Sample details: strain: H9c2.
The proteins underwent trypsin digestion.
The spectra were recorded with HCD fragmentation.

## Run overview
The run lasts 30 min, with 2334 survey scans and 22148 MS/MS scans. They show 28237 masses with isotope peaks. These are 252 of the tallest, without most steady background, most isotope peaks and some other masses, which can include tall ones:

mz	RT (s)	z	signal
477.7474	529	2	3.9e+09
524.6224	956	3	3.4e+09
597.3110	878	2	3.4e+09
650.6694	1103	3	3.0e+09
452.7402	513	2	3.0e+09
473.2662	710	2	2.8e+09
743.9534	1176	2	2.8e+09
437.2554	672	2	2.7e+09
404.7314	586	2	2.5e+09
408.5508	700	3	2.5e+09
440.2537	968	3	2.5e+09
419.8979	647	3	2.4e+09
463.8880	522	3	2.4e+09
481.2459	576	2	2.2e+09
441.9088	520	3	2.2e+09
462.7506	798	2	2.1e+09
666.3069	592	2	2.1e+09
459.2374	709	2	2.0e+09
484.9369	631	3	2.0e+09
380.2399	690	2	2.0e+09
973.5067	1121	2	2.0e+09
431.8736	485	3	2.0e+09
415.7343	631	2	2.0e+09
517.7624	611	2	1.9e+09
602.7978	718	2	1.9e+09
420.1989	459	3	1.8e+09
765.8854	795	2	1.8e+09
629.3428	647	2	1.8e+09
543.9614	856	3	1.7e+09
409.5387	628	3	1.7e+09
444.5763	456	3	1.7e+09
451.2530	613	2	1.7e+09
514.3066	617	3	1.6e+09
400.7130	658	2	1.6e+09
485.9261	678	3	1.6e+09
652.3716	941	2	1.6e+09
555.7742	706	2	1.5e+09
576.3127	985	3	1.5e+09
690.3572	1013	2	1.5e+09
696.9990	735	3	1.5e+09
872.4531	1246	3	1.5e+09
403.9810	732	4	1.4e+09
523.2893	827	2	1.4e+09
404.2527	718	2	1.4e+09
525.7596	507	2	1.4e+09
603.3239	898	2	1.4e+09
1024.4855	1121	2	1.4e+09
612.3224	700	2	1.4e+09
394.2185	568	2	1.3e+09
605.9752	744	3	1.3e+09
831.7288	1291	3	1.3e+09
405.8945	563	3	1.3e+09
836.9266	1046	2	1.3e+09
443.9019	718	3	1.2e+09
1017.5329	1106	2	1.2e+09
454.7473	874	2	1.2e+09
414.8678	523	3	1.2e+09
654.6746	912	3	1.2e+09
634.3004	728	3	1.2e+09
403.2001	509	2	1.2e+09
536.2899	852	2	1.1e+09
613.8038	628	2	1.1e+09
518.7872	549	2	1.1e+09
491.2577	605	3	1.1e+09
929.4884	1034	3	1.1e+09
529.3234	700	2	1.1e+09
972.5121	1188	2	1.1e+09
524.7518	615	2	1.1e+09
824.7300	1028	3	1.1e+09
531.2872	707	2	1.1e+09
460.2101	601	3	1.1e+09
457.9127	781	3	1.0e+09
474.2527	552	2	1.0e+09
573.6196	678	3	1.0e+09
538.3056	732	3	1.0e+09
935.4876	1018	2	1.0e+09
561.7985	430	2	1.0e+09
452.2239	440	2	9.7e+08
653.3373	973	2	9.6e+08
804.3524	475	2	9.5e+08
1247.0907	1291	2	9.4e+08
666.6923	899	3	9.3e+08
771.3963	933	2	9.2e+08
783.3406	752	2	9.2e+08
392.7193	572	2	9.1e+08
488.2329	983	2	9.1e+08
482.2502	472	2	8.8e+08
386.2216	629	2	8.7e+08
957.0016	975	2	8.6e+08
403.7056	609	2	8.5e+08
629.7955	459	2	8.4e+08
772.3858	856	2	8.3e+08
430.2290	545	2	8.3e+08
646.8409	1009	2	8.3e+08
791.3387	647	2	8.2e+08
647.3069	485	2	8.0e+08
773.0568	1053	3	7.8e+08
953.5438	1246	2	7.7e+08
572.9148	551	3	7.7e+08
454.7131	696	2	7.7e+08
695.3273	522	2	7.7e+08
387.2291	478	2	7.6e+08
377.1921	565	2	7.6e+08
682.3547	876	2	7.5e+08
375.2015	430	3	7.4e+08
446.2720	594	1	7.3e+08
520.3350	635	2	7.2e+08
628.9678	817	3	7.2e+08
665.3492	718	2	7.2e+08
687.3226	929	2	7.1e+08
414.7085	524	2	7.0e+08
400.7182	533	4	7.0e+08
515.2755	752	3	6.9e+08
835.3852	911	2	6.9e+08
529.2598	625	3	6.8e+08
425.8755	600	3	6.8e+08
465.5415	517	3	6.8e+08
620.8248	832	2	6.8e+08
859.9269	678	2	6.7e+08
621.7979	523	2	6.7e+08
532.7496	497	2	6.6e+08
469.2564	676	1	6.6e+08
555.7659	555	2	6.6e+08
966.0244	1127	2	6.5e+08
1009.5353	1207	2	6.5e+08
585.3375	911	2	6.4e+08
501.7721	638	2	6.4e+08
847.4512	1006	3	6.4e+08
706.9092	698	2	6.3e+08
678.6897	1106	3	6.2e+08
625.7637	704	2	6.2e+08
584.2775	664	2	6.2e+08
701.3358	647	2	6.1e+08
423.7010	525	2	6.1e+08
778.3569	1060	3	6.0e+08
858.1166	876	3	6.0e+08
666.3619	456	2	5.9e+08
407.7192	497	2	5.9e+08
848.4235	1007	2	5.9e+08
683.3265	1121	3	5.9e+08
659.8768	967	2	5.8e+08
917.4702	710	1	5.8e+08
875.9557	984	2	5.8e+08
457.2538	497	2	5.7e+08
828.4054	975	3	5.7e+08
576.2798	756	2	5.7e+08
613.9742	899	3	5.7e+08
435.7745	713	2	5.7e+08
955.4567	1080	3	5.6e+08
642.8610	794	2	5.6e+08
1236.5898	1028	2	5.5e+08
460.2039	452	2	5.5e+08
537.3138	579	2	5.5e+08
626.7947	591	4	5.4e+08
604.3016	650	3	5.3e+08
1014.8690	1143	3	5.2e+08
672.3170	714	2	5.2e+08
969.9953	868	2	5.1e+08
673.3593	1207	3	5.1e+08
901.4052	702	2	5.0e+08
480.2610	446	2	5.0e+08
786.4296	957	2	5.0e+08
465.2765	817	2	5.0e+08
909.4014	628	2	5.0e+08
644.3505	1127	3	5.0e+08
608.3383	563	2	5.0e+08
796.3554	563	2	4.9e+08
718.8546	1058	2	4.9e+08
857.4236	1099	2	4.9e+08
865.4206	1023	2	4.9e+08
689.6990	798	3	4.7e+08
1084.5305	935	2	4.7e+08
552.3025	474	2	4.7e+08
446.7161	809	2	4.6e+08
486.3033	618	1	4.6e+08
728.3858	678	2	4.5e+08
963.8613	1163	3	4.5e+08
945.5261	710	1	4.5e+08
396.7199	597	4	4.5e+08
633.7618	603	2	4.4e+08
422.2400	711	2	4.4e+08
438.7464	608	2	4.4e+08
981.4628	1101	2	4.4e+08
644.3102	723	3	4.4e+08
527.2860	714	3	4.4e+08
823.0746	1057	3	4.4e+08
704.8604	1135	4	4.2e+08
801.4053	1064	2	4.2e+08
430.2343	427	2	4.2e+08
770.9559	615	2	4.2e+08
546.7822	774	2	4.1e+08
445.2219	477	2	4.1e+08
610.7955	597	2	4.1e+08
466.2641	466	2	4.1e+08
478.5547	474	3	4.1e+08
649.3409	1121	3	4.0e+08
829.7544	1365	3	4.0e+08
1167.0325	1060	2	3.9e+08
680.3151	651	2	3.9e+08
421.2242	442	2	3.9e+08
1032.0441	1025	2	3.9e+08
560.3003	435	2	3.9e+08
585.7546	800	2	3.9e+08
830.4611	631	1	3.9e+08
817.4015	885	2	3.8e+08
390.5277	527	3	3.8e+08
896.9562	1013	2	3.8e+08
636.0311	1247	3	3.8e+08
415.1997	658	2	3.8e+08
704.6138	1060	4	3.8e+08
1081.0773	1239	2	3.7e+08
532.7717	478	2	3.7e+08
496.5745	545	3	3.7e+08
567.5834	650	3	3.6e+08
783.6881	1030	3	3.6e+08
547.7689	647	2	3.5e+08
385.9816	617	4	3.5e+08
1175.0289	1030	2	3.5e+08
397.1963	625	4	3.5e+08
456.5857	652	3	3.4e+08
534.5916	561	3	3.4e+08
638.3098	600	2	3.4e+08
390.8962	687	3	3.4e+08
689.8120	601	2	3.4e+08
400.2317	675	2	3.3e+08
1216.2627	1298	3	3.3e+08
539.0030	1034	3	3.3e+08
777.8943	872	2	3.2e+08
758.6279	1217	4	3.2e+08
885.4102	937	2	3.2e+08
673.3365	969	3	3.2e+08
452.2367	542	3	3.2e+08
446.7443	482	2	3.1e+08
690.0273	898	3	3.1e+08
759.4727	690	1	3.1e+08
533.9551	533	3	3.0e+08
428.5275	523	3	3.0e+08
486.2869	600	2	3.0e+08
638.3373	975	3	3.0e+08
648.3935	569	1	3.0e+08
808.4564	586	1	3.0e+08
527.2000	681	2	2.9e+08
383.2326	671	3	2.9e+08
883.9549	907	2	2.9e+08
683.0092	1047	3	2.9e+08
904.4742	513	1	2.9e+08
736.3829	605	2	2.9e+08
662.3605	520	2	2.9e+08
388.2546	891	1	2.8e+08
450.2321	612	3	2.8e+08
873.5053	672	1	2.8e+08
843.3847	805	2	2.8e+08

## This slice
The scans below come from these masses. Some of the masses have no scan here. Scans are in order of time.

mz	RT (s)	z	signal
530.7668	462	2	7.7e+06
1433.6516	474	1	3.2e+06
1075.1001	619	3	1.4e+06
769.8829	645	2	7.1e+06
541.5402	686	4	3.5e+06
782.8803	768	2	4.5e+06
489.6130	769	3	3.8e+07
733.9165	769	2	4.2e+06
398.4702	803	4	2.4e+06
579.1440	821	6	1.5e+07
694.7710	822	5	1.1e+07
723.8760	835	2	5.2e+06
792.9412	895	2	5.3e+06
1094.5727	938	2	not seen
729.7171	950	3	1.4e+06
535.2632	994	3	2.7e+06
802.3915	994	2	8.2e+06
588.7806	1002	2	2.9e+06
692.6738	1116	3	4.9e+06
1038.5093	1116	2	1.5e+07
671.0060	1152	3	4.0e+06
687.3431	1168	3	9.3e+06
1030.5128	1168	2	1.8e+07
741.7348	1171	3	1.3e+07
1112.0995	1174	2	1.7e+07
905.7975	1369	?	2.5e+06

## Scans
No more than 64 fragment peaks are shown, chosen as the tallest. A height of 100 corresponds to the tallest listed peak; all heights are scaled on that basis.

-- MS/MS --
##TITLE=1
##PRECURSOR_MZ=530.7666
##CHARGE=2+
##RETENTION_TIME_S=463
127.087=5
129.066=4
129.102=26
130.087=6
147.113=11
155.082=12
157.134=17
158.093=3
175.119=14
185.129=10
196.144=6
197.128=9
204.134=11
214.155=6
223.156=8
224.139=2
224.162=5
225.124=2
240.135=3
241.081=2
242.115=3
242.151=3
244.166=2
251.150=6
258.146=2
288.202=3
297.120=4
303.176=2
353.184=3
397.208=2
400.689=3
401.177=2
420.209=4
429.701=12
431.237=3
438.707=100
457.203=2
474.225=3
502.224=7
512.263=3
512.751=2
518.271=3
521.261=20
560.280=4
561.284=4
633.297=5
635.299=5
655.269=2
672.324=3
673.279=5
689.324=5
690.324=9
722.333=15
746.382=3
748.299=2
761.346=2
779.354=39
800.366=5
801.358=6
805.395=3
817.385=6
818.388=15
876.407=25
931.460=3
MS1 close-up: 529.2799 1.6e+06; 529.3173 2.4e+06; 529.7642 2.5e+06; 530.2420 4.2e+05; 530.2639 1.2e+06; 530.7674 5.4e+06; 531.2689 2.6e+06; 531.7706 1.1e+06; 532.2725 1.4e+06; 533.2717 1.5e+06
Fragment matches: {"y1 +K": 147.113, "y2 +G": 204.134, "y4 +SE": 420.209, "y6 +SQ": 635.299, "y7 +S": 722.333, "y8 +G": 779.354, "y9 +P": 876.407, "y9++": 438.707, "y10++ +A": 474.225, "b2 +LA": 185.129, "y1-H2O": 129.102, "y1-NH3": 130.087, "y8-H2O": 761.346, "y9-H2O++": 429.701, "a2": 157.134, "internal PG-CO": 127.087, "internal PG": 155.082, "internal PGS": 242.115, "internal PGSSQ": 457.203}
Plausible peptides:
#1 LAPGSSQSEGK - 99%
Probably mixed in: QLQEEQQR/2 at m/z 529.76, with y1 175.119, b2 242.151, y2 303.176, y3 431.237, y4 560.280, y5 689.324, y6 817.385

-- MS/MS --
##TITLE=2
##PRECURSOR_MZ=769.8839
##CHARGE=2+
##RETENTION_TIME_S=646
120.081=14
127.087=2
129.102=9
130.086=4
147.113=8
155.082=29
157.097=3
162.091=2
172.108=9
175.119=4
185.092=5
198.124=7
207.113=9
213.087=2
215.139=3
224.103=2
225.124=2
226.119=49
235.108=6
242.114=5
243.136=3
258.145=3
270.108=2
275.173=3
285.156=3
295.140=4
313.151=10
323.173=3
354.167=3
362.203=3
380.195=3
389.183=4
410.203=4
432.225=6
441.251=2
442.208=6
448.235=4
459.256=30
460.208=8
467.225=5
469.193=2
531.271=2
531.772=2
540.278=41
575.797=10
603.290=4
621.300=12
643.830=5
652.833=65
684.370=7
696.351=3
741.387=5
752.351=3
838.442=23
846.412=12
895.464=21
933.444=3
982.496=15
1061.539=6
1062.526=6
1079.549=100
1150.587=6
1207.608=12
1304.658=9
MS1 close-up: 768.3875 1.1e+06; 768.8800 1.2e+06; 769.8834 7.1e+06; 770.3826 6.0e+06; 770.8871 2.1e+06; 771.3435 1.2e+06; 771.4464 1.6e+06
Fragment matches: {"y1 +K": 147.113, "y2 +Q": 275.173, "y3 +S": 362.203, "y4 +P": 459.256, "y6 +PQ": 684.370, "y7 +G": 741.387, "y8 +P": 838.442, "y9 +G": 895.464, "y9++": 448.235, "y10 +S": 982.496, "y11 +P": 1079.549, "y11++": 540.278, "y12 +A": 1150.587, "y12++": 575.797, "y13 +G": 1207.608, "y14 +P": 1304.658, "y14++": 652.833, "y15++ +S": 696.351, "b2 +FS": 235.108, "b4 +PG": 389.183, "y1-H2O": 129.102, "y1-NH3": 130.086, "y2-NH3": 258.145, "y11-H2O": 1061.539, "y11-NH3": 1062.526, "y11-H2O++": 531.271, "y14-H2O++": 643.830, "b5-H2O": 442.208, "a2": 207.113, "internal PG-CO": 127.087, "internal PG": 155.082, "internal SP-CO": 157.097, "internal SP": 185.092, "internal PQ-CO": 198.124, "internal SPG-H2O": 224.103, "internal PQ": 226.119, "internal SPG": 242.114, "internal QPS-H2O": 295.140, "internal QPS": 313.151, "internal PQP": 323.173, "internal PGPQ": 380.195, "internal PQPS": 410.203, "internal PGAPSG": 467.225, "F immonium": 120.081, "y11-H2O++ 13C": 531.772}
Plausible peptides:
#1 FSPGAPSGPGPQPSQK - 99%

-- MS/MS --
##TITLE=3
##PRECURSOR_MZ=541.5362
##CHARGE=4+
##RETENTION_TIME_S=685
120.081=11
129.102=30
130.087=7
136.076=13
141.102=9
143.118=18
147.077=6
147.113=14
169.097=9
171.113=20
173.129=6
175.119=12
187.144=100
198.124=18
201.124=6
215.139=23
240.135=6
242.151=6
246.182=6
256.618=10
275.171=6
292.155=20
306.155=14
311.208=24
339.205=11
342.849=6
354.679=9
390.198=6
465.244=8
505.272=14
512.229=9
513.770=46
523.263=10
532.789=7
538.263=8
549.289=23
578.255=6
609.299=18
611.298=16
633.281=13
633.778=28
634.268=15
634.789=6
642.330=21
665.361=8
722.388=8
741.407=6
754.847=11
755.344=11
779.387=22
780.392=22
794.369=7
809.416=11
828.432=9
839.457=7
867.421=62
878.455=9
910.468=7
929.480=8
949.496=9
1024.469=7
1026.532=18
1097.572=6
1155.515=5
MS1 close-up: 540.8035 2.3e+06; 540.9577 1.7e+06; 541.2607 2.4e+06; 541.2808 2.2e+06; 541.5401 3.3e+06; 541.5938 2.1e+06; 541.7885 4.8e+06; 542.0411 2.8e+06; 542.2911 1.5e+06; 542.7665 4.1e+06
Fragment matches: {"y1 +R": 175.119, "y5": 505.272, "y6 +H": 642.330, "y7 +V": 741.407, "y8 +S": 828.432, "y9 +T": 929.480, "y9++": 465.244, "y10 +P": 1026.532, "y10++": 513.770, "y10+++": 342.849, "y11 +A": 1097.572, "y11++": 549.289, "b4-H2O": 512.229, "b4-H2O++": 256.618, "b5-H2O": 611.298, "b5-H2O++": 306.155, "b6-H2O++": 354.679, "b7-H2O": 779.387, "b7-H2O++": 390.198, "b8-H2O": 878.455, "b9-H2O": 949.496, "internal AVA": 242.151, "internal PAVA": 339.205, "internal PTSVHS": 609.299}
Plausible peptides:
#1 EPM[Oxidation]RVPAVAVAPTSVHSSVGR - 90%

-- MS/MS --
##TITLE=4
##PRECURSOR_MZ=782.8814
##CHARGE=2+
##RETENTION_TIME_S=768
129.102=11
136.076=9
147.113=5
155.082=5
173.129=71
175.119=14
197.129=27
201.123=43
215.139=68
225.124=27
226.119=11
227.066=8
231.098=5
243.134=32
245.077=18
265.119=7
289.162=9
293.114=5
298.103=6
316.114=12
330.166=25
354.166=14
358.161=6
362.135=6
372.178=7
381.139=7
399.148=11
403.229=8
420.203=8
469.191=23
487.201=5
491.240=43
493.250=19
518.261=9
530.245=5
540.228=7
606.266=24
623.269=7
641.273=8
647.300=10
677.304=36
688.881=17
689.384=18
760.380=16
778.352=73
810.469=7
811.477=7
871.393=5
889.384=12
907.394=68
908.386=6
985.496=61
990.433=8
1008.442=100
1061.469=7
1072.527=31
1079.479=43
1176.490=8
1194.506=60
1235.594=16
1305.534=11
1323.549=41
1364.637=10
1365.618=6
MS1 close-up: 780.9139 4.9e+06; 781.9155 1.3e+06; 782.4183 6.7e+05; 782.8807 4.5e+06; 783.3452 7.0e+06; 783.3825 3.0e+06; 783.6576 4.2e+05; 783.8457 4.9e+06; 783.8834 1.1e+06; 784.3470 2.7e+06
Fragment matches: {"y1 +K": 147.113, "y4 +ANA": 403.229, "y5 +D": 518.261, "y6 +E": 647.300, "y7 +L": 760.380, "y9 +PQ": 985.496, "y9++": 493.250, "y10 +S": 1072.527, "y11 +Y": 1235.594, "y12 +E": 1364.637, "b2 +SI": 201.123, "b3 +E": 330.166, "b6 +YSP": 677.304, "y1-H2O": 129.102, "y7-NH3++": 372.178, "a2": 173.129, "internal EDA-H2O": 298.103, "internal EDA": 316.114, "internal LED": 358.161, "Y immonium": 136.076}
Plausible peptides:
#1 SIEYSPQLEDANAK - 99%

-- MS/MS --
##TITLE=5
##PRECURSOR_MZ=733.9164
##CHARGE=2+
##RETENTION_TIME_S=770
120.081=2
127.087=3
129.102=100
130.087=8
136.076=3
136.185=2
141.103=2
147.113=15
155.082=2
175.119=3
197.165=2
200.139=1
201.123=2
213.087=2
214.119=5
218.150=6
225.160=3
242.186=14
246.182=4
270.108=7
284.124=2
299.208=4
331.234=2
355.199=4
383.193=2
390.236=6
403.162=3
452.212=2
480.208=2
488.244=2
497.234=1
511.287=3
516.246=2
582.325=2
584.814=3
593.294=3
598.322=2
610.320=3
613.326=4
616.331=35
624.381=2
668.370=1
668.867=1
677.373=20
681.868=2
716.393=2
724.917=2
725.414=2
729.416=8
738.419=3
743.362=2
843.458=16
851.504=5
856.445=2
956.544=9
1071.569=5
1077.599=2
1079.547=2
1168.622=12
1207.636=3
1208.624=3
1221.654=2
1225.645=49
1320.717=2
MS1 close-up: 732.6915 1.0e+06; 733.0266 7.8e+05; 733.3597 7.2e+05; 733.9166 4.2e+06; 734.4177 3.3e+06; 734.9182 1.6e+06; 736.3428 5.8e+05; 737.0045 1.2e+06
Fragment matches: {"y1 +K": 147.113, "y2 +V": 246.182, "y4 +GS": 390.236, "y6 +PE": 616.331, "y7 +L": 729.416, "y8 +N": 843.458, "y9 +I": 956.544, "y10 +D": 1071.569, "y11 +P": 1168.622, "y11++": 584.814, "y12 +G": 1225.645, "y12++": 613.326, "y13++ +K": 677.373, "b2 +LK": 242.186, "b3 +G": 299.208, "b5 +PD": 511.287, "b7 +IN": 738.419, "b8 +L": 851.504, "b10 +PE": 1077.599, "b12 +GS": 1221.654, "b13 +V": 1320.717, "y1-H2O": 129.102, "y1-NH3": 130.087, "y6-H2O": 598.322, "y12-H2O": 1207.636, "y12-NH3": 1208.624, "y13-H2O++": 668.370, "y13-NH3++": 668.867, "b2-NH3": 225.160, "precursor-H2O++": 724.917, "internal GP-CO": 127.087, "internal GP": 155.082, "internal PD": 213.087, "internal GPD": 270.108, "internal PEG": 284.124, "internal GPDI": 383.193, "precursor-H2O++ 13C": 725.414}
Plausible peptides:
#1 LKGPDINLPEGSVK - 99%

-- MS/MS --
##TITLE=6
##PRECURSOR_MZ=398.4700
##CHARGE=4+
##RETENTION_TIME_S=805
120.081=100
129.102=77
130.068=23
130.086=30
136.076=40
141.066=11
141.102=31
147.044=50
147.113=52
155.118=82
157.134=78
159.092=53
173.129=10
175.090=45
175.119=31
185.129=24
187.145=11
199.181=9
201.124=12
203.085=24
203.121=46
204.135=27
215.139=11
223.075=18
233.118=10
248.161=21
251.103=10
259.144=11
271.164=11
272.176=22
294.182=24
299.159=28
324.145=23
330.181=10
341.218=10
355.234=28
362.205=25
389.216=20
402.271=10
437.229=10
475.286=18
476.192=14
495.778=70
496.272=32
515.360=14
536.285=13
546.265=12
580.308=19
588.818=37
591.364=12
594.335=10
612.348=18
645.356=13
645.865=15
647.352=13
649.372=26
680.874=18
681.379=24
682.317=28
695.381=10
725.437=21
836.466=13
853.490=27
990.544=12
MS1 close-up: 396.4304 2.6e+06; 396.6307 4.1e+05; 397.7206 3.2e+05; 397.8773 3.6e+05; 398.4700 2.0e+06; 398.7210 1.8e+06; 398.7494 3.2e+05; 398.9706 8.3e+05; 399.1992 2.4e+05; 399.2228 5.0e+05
Fragment matches: {"y1 +K": 147.113, "y2 +T": 248.161, "y3 +N": 362.205, "y4 +I": 475.286, "y5 +H": 612.348, "y6 +L": 725.437, "y7 +Q": 853.490, "y8 +H": 990.544, "y8++": 495.778, "y9++ +W": 588.818, "y10++ +L": 645.356, "y11++ +A": 680.874, "y1-H2O": 129.102, "y1-NH3": 130.086, "y5-H2O": 594.335, "y7-NH3": 836.466, "y9-NH3++": 580.308, "a2": 203.121, "internal LWH": 437.229, "W immonium": 159.092, "y11++ 13C": 681.379}
Plausible peptides:
#1 VMALWHQLHINTK - 99%

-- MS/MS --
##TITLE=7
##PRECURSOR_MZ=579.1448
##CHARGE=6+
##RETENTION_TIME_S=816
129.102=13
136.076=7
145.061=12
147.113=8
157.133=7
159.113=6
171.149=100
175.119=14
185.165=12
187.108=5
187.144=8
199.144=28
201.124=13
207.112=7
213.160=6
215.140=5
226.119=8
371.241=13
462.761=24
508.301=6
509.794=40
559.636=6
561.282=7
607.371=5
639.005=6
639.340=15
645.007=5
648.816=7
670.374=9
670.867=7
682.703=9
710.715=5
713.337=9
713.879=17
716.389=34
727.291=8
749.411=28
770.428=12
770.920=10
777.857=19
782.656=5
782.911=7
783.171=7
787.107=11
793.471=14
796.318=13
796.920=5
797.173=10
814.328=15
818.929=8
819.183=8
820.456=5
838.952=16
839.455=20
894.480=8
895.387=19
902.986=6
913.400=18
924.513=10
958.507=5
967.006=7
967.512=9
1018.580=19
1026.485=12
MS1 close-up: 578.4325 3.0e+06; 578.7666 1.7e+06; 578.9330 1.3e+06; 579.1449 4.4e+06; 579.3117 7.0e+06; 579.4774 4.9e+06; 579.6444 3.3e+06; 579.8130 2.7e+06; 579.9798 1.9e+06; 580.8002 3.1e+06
Fragment matches: {"y1 +R": 175.119, "y3 +PV": 371.241, "y4 +H": 508.301, "y5 +V": 607.371, "y7 +SV": 793.471, "y9 +PQ": 1018.580, "y9++": 509.794, "y12++ +PSH": 670.374, "y13++ +S": 713.879, "y14++ +L": 770.428, "y15++ +H": 838.952, "y15+++": 559.636, "y16++ +Q": 902.986, "y17++ +Q": 967.006, "y17+++": 645.007, "y18+++ +I": 682.703, "y19+++ +T": 716.389, "y20+++ +V": 749.411, "y21+++ +L": 787.107, "b2 +VV": 199.144, "y16-NH3++": 894.480, "y17-NH3++": 958.507, "a2": 171.149, "internal SG": 145.061, "internal VS-CO": 159.113, "internal VL-CO": 185.165, "internal VS": 187.108, "internal TI-CO": 187.144, "internal VT": 201.124, "internal VL": 213.160, "internal TI": 215.140, "internal PQ": 226.119, "y15++ 13C": 839.455, "y17++ 13C": 967.512}
Plausible peptides:
#1 VVSGSGTHEASVLVTIQQHLSPSHPQSVVHPVR - 99%

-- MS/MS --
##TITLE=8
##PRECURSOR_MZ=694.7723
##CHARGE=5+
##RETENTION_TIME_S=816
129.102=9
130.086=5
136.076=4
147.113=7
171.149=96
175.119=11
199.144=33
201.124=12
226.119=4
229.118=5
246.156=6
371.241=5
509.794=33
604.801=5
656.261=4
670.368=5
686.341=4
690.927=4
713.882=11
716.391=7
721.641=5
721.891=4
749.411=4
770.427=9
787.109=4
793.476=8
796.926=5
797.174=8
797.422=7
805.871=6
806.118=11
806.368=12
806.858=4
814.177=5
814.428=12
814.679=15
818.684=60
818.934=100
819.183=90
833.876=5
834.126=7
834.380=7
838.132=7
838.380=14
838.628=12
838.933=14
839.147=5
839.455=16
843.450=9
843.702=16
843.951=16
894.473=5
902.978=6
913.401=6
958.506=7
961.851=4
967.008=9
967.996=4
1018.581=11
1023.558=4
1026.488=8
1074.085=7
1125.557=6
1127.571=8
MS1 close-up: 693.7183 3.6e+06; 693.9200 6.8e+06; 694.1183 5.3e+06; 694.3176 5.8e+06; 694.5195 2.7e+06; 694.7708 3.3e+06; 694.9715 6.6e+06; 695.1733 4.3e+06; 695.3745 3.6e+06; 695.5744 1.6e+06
The same neutral mass as scan 7, at another charge and at about the same time. The peaks in common include scan 7's y12++, y13++, y14++, y16++, y17++, y19+++, y20+++ and y21+++.
Fragment matches: {"y1 +R": 175.119, "y3 +PV": 371.241, "y7": 793.476, "y9 +PQ": 1018.581, "y9++": 509.794, "y12++ +PSH": 670.368, "y13++ +S": 713.882, "y14++ +L": 770.427, "y16++ +QH": 902.978, "y17++ +Q": 967.008, "y18++ +I": 1023.558, "y19++ +T": 1074.085, "y19+++": 716.391, "y20+++ +V": 749.411, "y21+++ +L": 787.109, "b2 +VV": 199.144, "y16-NH3++": 894.473, "y17-NH3++": 958.506, "a2": 171.149}
Plausible peptides:
#1 VVSGSGTHEASVLVTIQQHLSPSHPQSVVHPVR - 90%

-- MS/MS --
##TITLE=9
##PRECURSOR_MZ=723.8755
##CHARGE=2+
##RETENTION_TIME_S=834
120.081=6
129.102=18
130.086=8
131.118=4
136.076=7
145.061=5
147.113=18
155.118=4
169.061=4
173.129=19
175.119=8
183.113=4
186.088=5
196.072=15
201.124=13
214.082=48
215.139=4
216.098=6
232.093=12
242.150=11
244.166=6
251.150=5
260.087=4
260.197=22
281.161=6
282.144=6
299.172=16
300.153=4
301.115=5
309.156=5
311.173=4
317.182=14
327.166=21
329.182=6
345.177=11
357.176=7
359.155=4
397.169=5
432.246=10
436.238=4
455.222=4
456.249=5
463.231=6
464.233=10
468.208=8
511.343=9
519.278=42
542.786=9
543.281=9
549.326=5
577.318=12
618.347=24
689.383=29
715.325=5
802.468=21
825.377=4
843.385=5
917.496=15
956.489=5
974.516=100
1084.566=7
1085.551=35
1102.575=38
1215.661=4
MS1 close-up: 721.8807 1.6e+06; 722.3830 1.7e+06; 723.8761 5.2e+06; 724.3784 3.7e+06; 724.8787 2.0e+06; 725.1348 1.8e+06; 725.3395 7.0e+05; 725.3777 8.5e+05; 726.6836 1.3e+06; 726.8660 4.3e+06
Fragment matches: {"y1 +K": 147.113, "y2 +I": 260.197, "y4 +GD": 432.246, "y5 +S": 519.278, "y6 +V": 618.347, "y7 +A": 689.383, "y8 +L": 802.468, "y9 +D": 917.496, "y10 +G": 974.516, "y11 +Q": 1102.575, "y12 +L": 1215.661, "b2 +GS": 145.061, "b3 +S": 232.093, "b4 +L": 345.177, "y1-H2O": 129.102, "y1-NH3": 130.086, "y11-H2O": 1084.566, "y11-NH3": 1085.551, "y11-H2O++": 542.786, "y11-NH3++": 543.281, "b3-H2O": 214.082, "b4-H2O": 327.166, "b5-H2O": 455.222, "a4": 317.182, "internal SL-CO": 173.129, "internal SL-H2O": 183.113, "internal QG": 186.088, "internal SL": 201.124, "internal LQ": 242.150, "internal SGD": 260.087, "internal LQG": 299.172, "internal QGD": 301.115, "internal SLQ-H2O": 311.173, "internal SLQ": 329.182, "internal GDLA": 357.176, "internal VSGD": 359.155}
Plausible peptides:
#1 GSSLQGDLAVSGDIK - 99%

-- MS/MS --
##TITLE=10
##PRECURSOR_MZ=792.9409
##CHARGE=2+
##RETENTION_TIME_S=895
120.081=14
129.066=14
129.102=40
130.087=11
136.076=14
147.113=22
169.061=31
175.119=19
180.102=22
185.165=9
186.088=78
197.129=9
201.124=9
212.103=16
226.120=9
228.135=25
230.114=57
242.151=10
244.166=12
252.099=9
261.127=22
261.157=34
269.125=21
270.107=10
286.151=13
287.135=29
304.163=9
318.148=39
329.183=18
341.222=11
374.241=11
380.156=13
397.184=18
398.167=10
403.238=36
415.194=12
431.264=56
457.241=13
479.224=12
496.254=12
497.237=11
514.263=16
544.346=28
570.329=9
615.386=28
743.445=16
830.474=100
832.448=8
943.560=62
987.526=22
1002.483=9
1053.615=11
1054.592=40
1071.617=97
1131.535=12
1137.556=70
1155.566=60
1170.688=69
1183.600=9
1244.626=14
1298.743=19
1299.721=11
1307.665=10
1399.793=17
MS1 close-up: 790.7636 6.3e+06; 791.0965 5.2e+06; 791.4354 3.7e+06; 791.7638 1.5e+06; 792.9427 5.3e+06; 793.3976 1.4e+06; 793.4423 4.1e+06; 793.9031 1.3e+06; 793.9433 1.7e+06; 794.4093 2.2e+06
Fragment matches: {"y1 +K": 147.113, "y2 +N": 261.157, "y3 +L": 374.241, "y4 +G": 431.264, "y5 +L": 544.346, "y6 +A": 615.386, "y7 +Q": 743.445, "y8 +S": 830.474, "y9 +I": 943.560, "y10 +Q": 1071.617, "y11 +V": 1170.688, "y12 +Q": 1298.743, "y13 +T": 1399.793, "b2 +GQ": 186.088, "b3 +T": 287.135, "b4 +Q": 415.194, "b5 +V": 514.263, "y1-H2O": 129.102, "y1-NH3": 130.087, "y10-H2O": 1053.615, "y10-NH3": 1054.592, "b2-NH3": 169.061, "b3-H2O": 269.125, "b3-NH3": 270.107, "b4-H2O": 397.184, "b4-NH3": 398.167, "b5-H2O": 496.254, "b5-NH3": 497.237, "internal IS": 201.124, "internal QT-H2O": 212.103, "internal QV": 228.135, "internal QT": 230.114, "internal QI": 242.151, "internal TQV": 329.183, "internal VQI": 341.222, "internal QTQV": 457.241}
Plausible peptides:
#1 GQTQVQISQALGLNK - 99%

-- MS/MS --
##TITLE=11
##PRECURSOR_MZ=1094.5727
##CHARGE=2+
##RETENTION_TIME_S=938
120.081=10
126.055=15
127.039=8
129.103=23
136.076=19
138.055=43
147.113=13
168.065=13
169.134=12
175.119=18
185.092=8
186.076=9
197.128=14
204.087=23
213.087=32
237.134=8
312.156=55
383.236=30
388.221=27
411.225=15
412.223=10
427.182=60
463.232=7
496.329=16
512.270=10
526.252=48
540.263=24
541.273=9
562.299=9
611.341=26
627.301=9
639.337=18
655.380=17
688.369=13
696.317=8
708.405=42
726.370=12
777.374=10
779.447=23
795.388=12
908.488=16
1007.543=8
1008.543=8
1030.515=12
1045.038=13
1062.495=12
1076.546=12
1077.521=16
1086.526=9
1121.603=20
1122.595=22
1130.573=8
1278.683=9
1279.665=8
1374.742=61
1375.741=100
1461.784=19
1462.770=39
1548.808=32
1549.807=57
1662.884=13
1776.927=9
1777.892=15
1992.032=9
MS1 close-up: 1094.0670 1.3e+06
Fragment matches: {"y1 +K": 147.113, "y3 +HV": 383.236, "y4 +I": 496.329, "y5 +D": 611.341, "y6 +P": 708.405, "y7 +A": 779.447, "y8 +E": 908.488, "y9 +V": 1007.543, "y10 +N": 1121.603, "y13 +PGV": 1374.742, "y14 +S": 1461.784, "y15 +S": 1548.808, "y17 +DI": 1776.927, "b2 +VP": 197.128, "b3 +D": 312.156, "b4 +V": 411.225, "b5 +D": 526.252, "b6 +I": 639.337, "b7 +S": 726.370, "b13": 1279.665, "y1-H2O": 129.103, "b8-H2O": 795.388, "a2": 169.134, "internal PDVD": 427.182, "internal PDIH": 463.232, "internal PDIHV": 562.299, "internal PDVDIS": 627.301, "y9 13C": 1008.543, "y13 13C": 1375.741, "y15 13C": 1549.807}
Plausible peptides:
#1 VPDVDISSPGVNVEAPDIHVK with an M+1 precursor - 50%
#2 VPDVDISSPGVN[Deamidated]VEAPDIHVK - 45%
A deamidated peptide is hard to tell from a heavier isotope of the unmodified one.

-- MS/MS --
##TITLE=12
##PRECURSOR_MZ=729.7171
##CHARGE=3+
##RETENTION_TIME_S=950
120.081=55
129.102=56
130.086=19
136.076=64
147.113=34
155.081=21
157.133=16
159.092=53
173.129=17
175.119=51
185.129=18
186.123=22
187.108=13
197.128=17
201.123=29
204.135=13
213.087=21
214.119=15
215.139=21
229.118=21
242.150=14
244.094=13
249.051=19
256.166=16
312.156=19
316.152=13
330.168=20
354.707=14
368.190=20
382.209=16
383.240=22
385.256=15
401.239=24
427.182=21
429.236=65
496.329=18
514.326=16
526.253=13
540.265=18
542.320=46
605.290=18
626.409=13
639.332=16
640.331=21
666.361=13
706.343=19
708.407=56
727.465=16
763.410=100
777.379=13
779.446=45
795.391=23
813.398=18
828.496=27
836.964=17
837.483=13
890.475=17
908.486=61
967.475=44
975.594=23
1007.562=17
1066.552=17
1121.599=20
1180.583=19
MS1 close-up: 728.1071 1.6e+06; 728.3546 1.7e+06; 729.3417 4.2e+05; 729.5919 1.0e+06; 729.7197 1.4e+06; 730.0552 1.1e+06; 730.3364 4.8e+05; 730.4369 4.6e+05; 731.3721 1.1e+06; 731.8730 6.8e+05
Fragment matches: {"y1 +K": 147.113, "y3 +HV": 383.240, "y4 +I": 496.329, "y6 +PD": 708.407, "y6++": 354.707, "y7 +A": 779.446, "y8 +E": 908.486, "y9 +V": 1007.562, "y10 +N": 1121.599, "b2 +VP": 197.128, "b3 +D": 312.156, "b5 +VD": 526.253, "b6 +I": 639.332, "b8 +SS": 813.398, "b10 +PG": 967.475, "b11 +V": 1066.552, "b12 +N": 1180.583, "y1-H2O": 129.102, "y1-NH3": 130.086, "y8-H2O": 890.475, "b8-H2O": 795.391, "internal DIS": 316.152, "internal PDVD": 427.182, "internal PDVDI": 540.265}
Plausible peptides:
#1 VPDVDISSPGVNVEAPDIHVK - 98%

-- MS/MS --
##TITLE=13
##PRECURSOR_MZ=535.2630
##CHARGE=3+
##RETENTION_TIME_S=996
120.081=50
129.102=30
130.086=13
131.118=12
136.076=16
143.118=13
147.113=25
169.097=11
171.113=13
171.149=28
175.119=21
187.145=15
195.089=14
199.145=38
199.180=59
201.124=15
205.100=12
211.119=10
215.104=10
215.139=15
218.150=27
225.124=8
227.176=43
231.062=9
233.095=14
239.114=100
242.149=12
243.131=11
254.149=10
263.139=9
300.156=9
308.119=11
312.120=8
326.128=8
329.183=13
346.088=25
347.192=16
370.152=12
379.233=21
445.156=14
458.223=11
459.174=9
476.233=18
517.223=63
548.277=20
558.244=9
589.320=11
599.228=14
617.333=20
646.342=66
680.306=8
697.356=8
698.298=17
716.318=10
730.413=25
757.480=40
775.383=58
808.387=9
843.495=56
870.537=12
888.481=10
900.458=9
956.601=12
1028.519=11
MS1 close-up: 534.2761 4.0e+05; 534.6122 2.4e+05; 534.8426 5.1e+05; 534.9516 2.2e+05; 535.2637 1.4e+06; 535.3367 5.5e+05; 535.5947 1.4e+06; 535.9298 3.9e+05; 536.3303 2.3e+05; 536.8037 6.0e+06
Fragment matches: {"y1 +K": 147.113, "y2 +A": 218.150, "y3 +E": 347.192, "y4 +E": 476.233, "y5 +L": 589.320, "y6 +G": 646.342, "y7 +E": 775.383, "y8 +I": 888.481, "b2 +VD": 215.104, "b4 +DD": 445.156, "b5 +L": 558.244, "b7 +GT": 716.318, "y1-H2O": 129.102, "y1-NH3": 130.086, "y2-NH3": 201.124, "y3-H2O": 329.183, "y4-H2O": 458.223, "y10-H2O": 1028.519, "b3-H2O": 312.120, "b7-H2O": 698.298, "internal IEG": 300.156, "internal DDD": 346.088, "internal DDDL": 459.174}
Plausible peptides:
#1 VDDDLGTIEGLEEAK - 99%

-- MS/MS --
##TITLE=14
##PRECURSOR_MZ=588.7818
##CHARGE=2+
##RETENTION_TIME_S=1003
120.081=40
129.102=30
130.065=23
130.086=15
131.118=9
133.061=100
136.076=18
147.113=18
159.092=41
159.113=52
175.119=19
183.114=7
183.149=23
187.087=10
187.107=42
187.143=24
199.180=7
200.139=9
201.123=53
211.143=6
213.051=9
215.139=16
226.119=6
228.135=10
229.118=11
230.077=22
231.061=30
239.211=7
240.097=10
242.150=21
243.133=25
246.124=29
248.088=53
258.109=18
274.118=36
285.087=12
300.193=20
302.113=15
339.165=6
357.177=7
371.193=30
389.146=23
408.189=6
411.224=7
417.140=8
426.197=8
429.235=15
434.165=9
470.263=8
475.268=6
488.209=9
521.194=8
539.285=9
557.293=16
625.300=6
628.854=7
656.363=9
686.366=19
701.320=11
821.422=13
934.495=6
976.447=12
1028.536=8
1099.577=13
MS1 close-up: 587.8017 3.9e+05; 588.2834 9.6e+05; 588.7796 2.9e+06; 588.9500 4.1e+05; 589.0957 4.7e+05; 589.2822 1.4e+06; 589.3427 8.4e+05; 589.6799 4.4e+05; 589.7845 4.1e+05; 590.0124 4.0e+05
Fragment matches: {"y1 +N": 133.061, "y2 +D": 248.088, "y3 +W": 434.165, "y4 +S": 521.194, "b2 +SV": 187.107, "b3 +I": 300.193, "b4 +E": 429.235, "b5 +Q": 557.293, "b6 +V": 656.363, "y2-H2O": 230.077, "y2-NH3": 231.061, "y3-NH3": 417.140, "b4-H2O": 411.224, "b5-H2O": 539.285, "a2": 159.113, "internal EQV-H2O": 339.165, "internal EQV": 357.177, "internal IEQ": 371.193, "internal SWD": 389.146, "internal VIEQ": 470.263, "W immonium": 159.092}
Plausible peptides:
#1 SVIEQVSWDN - 99%

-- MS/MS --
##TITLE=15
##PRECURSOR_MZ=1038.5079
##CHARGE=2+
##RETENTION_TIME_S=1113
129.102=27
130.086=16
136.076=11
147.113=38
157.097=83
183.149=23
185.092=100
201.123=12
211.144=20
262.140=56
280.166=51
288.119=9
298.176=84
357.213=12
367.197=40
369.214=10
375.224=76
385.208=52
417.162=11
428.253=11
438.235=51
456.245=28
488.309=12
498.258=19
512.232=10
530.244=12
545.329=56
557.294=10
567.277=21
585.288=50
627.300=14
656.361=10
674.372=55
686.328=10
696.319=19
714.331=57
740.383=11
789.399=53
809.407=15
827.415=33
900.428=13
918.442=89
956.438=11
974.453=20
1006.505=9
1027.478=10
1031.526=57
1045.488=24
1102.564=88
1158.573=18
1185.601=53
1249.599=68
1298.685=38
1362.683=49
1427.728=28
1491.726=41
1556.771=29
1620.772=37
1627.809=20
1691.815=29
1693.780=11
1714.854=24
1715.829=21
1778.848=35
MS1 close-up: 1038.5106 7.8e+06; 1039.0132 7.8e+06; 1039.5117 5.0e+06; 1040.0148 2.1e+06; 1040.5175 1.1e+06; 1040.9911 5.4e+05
Fragment matches: {"y1 +K": 147.113, "y2 +D": 262.140, "y3 +L": 375.224, "y4 +I": 488.309, "y5 +G": 545.329, "y6 +E": 674.372, "y7 +D": 789.399, "y8 +E": 918.442, "y9 +I": 1031.526, "y10 +A": 1102.564, "y11 +M[Oxidation]": 1249.599, "y12 +L": 1362.683, "y13 +E": 1491.726, "y14 +E": 1620.772, "y15 +A": 1691.815, "y16 +S": 1778.848, "b2 +SP": 185.092, "b3 +L": 298.176, "b4 +S": 385.208, "b5 +A": 456.245, "b6 +E": 585.288, "b7 +E": 714.331, "b8 +L": 827.415, "b9 +M[Oxidation]": 974.453, "b10 +A": 1045.488, "b11 +I": 1158.573, "y1-H2O": 129.102, "y1-NH3": 130.086, "y3-H2O": 357.213, "y6-H2O": 656.361, "y8-H2O": 900.428, "y11-CH4SO": 1185.601, "y12-CH4SO": 1298.685, "y13-CH4SO": 1427.728, "y14-CH4SO": 1556.771, "y15-CH4SO": 1627.809, "b3-H2O": 280.166, "b4-H2O": 367.197, "b5-H2O": 438.235, "b6-H2O": 567.277, "b7-H2O": 696.319, "b8-H2O": 809.407, "b9-H2O": 956.438, "b10-H2O": 1027.478, "a2": 157.097, "a5": 428.253, "a6": 557.294, "precursor-CH4SO++": 1006.505, "internal PL-CO": 183.149, "internal LS": 201.123, "internal PL": 211.144, "internal SAE": 288.119, "internal PLSA": 369.214, "internal SAEE": 417.162, "internal PLSAE": 498.258, "internal PLSAEE": 627.300}
Plausible peptides:
#1 SPLSAEELM[Oxidation]AIEDEGILDK - 99%

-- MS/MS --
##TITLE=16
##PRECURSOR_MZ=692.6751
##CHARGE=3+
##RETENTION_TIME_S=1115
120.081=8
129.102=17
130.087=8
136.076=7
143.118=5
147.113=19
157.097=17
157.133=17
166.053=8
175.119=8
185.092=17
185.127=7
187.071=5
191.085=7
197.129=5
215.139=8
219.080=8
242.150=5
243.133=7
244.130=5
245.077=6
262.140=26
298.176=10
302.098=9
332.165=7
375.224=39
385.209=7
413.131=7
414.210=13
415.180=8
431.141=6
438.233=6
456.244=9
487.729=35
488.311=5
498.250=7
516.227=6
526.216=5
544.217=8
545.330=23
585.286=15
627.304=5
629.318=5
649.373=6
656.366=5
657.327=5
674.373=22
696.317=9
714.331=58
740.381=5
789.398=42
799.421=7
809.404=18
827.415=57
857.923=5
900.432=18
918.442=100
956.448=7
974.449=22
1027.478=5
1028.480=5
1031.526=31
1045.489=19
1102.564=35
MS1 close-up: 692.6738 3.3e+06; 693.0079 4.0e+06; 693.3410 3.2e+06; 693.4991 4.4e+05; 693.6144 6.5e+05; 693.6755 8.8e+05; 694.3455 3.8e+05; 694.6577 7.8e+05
The same neutral mass as scan 15, at another charge and at about the same time. Shared peaks include scan 15's y3, y4, y5, y6, y7, y8, y9 and y10.
Fragment matches: {"y1 +K": 147.113, "y2 +D": 262.140, "y3 +L": 375.224, "y4 +I": 488.311, "y5 +G": 545.330, "y6 +E": 674.373, "y7 +D": 789.398, "y8 +E": 918.442, "y9 +I": 1031.526, "y10 +A": 1102.564, "b2 +SP": 185.092, "b3 +L": 298.176, "b4 +S": 385.209, "b5 +A": 456.244, "b6 +E": 585.286, "b7 +E": 714.331, "b8 +L": 827.415, "b9 +M[Oxidation]": 974.449, "b10 +A": 1045.489, "y1-H2O": 129.102, "y1-NH3": 130.087, "y2-H2O": 244.130, "y6-H2O": 656.366, "y8-H2O": 900.432, "b5-H2O": 438.233, "b7-H2O": 696.317, "b8-H2O": 809.404, "b9-H2O": 956.448, "b10-H2O": 1027.478, "a2": 157.097, "a8": 799.421, "internal AI-CO": 157.133, "internal AI": 185.127, "internal EG": 187.071, "internal M[Oxidation]A-CO": 191.085, "internal EL-CO": 215.139, "internal M[Oxidation]A": 219.080, "internal EL": 243.133, "internal ED": 245.077, "internal DEG": 302.098, "internal LM[Oxidation]A": 332.165, "internal DEGI": 415.180, "internal EDEG": 431.141, "b10-H2O 13C": 1028.480}
Plausible peptides:
#1 SPLSAEELM[Oxidation]AIEDEGILDK - 98%

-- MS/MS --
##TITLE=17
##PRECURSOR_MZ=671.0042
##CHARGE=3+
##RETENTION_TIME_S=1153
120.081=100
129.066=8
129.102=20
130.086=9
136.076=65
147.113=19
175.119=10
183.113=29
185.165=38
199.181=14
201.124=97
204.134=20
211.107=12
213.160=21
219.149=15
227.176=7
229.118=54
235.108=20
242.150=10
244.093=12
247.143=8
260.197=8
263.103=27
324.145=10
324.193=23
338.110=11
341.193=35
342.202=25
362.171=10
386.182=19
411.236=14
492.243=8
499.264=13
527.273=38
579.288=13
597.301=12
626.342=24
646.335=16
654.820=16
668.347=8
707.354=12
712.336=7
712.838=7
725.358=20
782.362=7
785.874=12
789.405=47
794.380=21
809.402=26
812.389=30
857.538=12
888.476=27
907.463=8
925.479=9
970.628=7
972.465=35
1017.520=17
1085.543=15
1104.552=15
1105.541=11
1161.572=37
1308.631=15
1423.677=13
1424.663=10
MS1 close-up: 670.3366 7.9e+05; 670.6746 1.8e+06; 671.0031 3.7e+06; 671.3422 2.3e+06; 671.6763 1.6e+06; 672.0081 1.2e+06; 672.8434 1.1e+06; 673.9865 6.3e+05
Fragment matches: {"y1 +K": 147.113, "y2 +G": 204.134, "y3 +H": 341.193, "y4 +W": 527.273, "y5 +V": 626.342, "y6 +Y": 789.405, "y7 +V": 888.476, "y8 +E": 1017.520, "y9 +S": 1104.552, "y10 +G": 1161.572, "y11 +F": 1308.631, "y11++": 654.820, "y12 +D": 1423.677, "y12++": 712.336, "y13++ +F": 785.874, "b2 +EV": 229.118, "b3 +L": 342.202, "b8": 907.463, "y1-H2O": 129.102, "y1-NH3": 130.086, "b2-H2O": 211.107, "b3-H2O": 324.193, "a2": 201.124, "internal VL-CO": 185.165, "internal VL": 213.160, "internal VF-CO": 219.149, "internal FD-CO": 235.108, "internal VF": 247.143, "internal FD": 263.103, "internal WH": 324.145, "internal VFD": 362.171, "F immonium": 120.081, "Y immonium": 136.076, "y12++ 13C": 712.838}
Plausible peptides:
#1 EVLVFDFGSEVYVWHGK - 99%

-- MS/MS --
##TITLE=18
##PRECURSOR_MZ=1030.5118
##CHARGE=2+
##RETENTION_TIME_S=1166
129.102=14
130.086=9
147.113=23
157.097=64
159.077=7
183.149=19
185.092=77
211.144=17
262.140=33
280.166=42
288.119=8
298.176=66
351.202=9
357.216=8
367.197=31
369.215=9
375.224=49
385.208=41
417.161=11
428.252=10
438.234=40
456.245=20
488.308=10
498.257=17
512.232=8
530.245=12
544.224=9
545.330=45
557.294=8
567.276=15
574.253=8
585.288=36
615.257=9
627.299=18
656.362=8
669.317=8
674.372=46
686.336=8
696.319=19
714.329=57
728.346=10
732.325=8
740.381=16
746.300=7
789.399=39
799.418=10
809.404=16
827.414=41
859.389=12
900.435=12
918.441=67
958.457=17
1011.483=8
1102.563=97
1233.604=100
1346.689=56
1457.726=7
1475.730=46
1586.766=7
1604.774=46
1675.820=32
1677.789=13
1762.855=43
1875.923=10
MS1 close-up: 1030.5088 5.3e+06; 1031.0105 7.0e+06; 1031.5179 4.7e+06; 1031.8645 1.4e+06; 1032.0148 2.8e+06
Compared with scan 15, the neutral mass is about 15.99 Da lighter. The peaks in common include scan 15's y2, y3, y4, y5, y6, y7, y8 and y10. Shifted by that mass: that scan's b9 to 958.457, y11 to 1233.604, y12 to 1346.689, y13 to 1475.730, y14 to 1604.774.
Fragment matches: {"y1 +K": 147.113, "y2 +D": 262.140, "y3 +L": 375.224, "y4 +I": 488.308, "y5 +G": 545.330, "y6 +E": 674.372, "y7 +D": 789.399, "y8 +E": 918.441, "y10 +AI": 1102.563, "y11 +M": 1233.604, "y12 +L": 1346.689, "y13 +E": 1475.730, "y14 +E": 1604.774, "y15 +A": 1675.820, "y16 +S": 1762.855, "y17 +L": 1875.923, "b2 +SP": 185.092, "b3 +L": 298.176, "b4 +S": 385.208, "b5 +A": 456.245, "b6 +E": 585.288, "b7 +E": 714.329, "b8 +L": 827.414, "b9 +M": 958.457, "y1-H2O": 129.102, "y1-NH3": 130.086, "y3-H2O": 357.216, "y6-H2O": 656.362, "y8-H2O": 900.435, "y13-H2O": 1457.726, "y14-H2O": 1586.766, "b3-H2O": 280.166, "b4-H2O": 367.197, "b5-H2O": 438.234, "b6-H2O": 567.276, "b7-H2O": 696.319, "b8-H2O": 809.404, "b10-H2O": 1011.483, "a2": 157.097, "a5": 428.252, "a6": 557.294, "a7": 686.336, "a8": 799.418, "internal SA": 159.077, "internal PL-CO": 183.149, "internal PL": 211.144, "internal SAE": 288.119, "internal PLSA": 369.215, "internal SAEE": 417.161, "internal PLSAE": 498.257, "internal PLSAEE": 627.299}
Plausible peptides:
#1 SPLSAEELMAIEDEGILDK - 99%

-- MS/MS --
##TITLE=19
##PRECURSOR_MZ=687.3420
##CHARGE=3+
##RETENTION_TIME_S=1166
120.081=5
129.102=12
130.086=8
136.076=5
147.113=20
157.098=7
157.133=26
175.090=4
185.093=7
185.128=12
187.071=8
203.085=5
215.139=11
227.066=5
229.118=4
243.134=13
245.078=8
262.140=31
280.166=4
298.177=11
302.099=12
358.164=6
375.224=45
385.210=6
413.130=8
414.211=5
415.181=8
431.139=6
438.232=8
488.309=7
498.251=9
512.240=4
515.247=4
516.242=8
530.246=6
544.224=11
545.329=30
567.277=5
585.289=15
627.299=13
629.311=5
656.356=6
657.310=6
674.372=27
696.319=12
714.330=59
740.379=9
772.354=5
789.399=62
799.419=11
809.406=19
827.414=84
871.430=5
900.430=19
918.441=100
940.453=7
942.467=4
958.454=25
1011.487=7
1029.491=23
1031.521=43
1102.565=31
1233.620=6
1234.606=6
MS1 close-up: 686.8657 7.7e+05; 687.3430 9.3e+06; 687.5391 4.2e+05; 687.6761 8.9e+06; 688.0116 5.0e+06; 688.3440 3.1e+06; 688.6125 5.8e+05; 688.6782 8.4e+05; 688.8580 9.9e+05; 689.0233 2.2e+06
The same neutral mass as scan 18, at another charge and at about the same time. The peaks in common include scan 18's y2, y3, y4, y5, y6, y7, y8 and y10.
Fragment matches: {"y1 +K": 147.113, "y2 +D": 262.140, "y3 +L": 375.224, "y4 +I": 488.309, "y5 +G": 545.329, "y6 +E": 674.372, "y7 +D": 789.399, "y8 +E": 918.441, "y9 +I": 1031.521, "y10 +A": 1102.565, "b2 +SP": 185.093, "b3 +L": 298.177, "b4 +S": 385.210, "b6 +AE": 585.289, "b7 +E": 714.330, "b8 +L": 827.414, "b9 +M": 958.454, "b10 +A": 1029.491, "y1-H2O": 129.102, "y1-NH3": 130.086, "y6-H2O": 656.356, "y8-H2O": 900.430, "b3-H2O": 280.166, "b5-H2O": 438.232, "b6-H2O": 567.277, "b7-H2O": 696.319, "b8-H2O": 809.406, "b9-H2O": 940.453, "b10-H2O": 1011.487, "a2": 157.098, "a8": 799.419, "internal AI-CO": 157.133, "internal MA-CO": 175.090, "internal AI": 185.128, "internal EG": 187.071, "internal MA": 203.085, "internal EL-CO": 215.139, "internal ED-H2O": 227.066, "internal LD": 229.118, "internal EL": 243.134, "internal ED": 245.078, "internal DEG": 302.099, "internal IED": 358.164, "internal DEGI": 415.181, "internal EDEG": 431.139, "internal PLSAEE": 627.299}
Plausible peptides:
#1 SPLSAEELMAIEDEGILDK - 99%

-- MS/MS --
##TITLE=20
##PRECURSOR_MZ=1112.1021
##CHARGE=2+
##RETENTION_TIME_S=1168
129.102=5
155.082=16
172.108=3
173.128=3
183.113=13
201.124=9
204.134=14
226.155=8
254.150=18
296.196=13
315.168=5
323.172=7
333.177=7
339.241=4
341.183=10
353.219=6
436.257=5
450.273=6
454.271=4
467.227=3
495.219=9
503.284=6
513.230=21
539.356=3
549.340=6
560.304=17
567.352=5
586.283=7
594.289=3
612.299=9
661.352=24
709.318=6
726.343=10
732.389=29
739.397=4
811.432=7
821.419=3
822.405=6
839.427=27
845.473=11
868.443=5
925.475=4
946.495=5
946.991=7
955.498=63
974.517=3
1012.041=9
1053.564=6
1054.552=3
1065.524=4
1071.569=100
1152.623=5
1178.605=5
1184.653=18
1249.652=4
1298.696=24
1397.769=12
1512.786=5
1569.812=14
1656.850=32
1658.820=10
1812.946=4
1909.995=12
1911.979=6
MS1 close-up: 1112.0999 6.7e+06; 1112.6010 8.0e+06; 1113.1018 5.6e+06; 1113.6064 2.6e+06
Fragment matches: {"y2 +GK": 204.134, "y3 +E": 333.177, "y5 +GL": 503.284, "y6 +G": 560.304, "y7 +T": 661.352, "y8 +A": 732.389, "y9 +I": 845.473, "y10 +E": 974.517, "y11 +P": 1071.569, "y12 +L": 1184.653, "y13 +N": 1298.696, "y14 +V": 1397.769, "y15 +D": 1512.786, "y16 +G": 1569.812, "y17 +S": 1656.850, "y19 +GV": 1812.946, "y20 +P": 1909.995, "y20++": 955.498, "y21++ +L": 1012.041, "b2 +VT": 201.124, "b6": 567.352, "b12": 1152.623, "y1-H2O": 129.102, "y3-H2O": 315.168, "y11-H2O": 1053.564, "y11-NH3": 1054.552, "y20-H2O++": 946.495, "y20-NH3++": 946.991, "b2-H2O": 183.113, "b3-H2O": 296.196, "b5-H2O": 450.273, "b6-H2O": 549.340, "a2": 173.128, "a6": 539.356, "internal PG": 155.082, "internal PGV": 254.150, "internal PGVS": 341.183, "internal PGVSGD": 513.230}
Plausible peptides:
#1 VTLPGVSGDVNLPEIATGGLEGK - 99%

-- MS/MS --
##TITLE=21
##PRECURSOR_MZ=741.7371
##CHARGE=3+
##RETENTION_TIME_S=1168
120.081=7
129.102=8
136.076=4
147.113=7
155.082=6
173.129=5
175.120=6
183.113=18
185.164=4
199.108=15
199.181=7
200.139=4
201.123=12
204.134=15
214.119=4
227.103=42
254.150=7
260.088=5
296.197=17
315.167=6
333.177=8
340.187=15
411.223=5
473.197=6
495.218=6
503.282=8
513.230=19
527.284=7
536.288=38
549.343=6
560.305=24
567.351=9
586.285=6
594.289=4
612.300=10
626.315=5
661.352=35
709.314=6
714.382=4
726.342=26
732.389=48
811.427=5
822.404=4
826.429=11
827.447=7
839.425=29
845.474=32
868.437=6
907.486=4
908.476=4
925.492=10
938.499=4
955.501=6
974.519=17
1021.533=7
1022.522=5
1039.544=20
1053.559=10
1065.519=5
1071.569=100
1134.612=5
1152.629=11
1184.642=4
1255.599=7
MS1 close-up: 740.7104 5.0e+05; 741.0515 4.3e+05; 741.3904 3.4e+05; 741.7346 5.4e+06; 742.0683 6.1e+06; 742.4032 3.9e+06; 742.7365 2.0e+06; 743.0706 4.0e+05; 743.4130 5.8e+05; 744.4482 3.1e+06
Same neutral mass as scan 20, at another charge and at about the same time. Recurring here: that scan's y5, y6, y7, y8, y9, y10, y11 and y20++.
Fragment matches: {"y1 +K": 147.113, "y2 +G": 204.134, "y3 +E": 333.177, "y5 +GL": 503.282, "y6 +G": 560.305, "y7 +T": 661.352, "y8 +A": 732.389, "y9 +I": 845.474, "y10 +E": 974.519, "y11 +P": 1071.569, "y11++": 536.288, "y20++": 955.501, "b2 +VT": 201.123, "b6": 567.351, "b9 +SGD": 826.429, "b10 +V": 925.492, "b11 +N": 1039.544, "b12 +L": 1152.629, "y1-H2O": 129.102, "y3-H2O": 315.167, "y8-H2O": 714.382, "y11-H2O": 1053.559, "y11-H2O++": 527.284, "b2-H2O": 183.113, "b3-H2O": 296.197, "b6-H2O": 549.343, "b10-H2O": 907.486, "b11-H2O": 1021.533, "b11-NH3": 1022.522, "b12-H2O": 1134.612, "a2": 173.129, "internal PG": 155.082, "internal PE-CO": 199.108, "internal VN": 214.119, "internal PE": 227.103, "internal PGV": 254.150, "internal SGD": 260.088, "internal LPE": 340.187, "internal PEIA": 411.223, "internal PGVSGD": 513.230}
Plausible peptides:
#1 VTLPGVSGDVNLPEIATGGLEGK - 99%

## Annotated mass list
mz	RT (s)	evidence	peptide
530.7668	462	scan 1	LAPGSSQSEGK
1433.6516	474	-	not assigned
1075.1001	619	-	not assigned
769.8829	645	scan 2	FSPGAPSGPGPQPSQK
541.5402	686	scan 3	EPM[Oxidation]RVPAVAVAPTSVHSSVGR
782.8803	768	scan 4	SIEYSPQLEDANAK
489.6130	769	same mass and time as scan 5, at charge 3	LKGPDINLPEGSVK
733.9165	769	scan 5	LKGPDINLPEGSVK
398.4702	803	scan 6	VMALWHQLHINTK
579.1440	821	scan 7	VVSGSGTHEASVLVTIQQHLSPSHPQSVVHPVR
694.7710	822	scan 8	VVSGSGTHEASVLVTIQQHLSPSHPQSVVHPVR
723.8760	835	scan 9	GSSLQGDLAVSGDIK
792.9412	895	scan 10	GQTQVQISQALGLNK
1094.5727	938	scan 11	VPDVDISSPGVNVEAPDIHVK with an M+1 precursor (uncertain)
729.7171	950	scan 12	VPDVDISSPGVNVEAPDIHVK
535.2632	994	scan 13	VDDDLGTIEGLEEAK
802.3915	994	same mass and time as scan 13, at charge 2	VDDDLGTIEGLEEAK
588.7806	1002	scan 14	SVIEQVSWDN
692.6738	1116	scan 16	SPLSAEELM[Oxidation]AIEDEGILDK
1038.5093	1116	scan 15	SPLSAEELM[Oxidation]AIEDEGILDK
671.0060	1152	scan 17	EVLVFDFGSEVYVWHGK
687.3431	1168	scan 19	SPLSAEELMAIEDEGILDK
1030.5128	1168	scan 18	SPLSAEELMAIEDEGILDK
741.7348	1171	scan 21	VTLPGVSGDVNLPEIATGGLEGK
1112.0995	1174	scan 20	VTLPGVSGDVNLPEIATGGLEGK
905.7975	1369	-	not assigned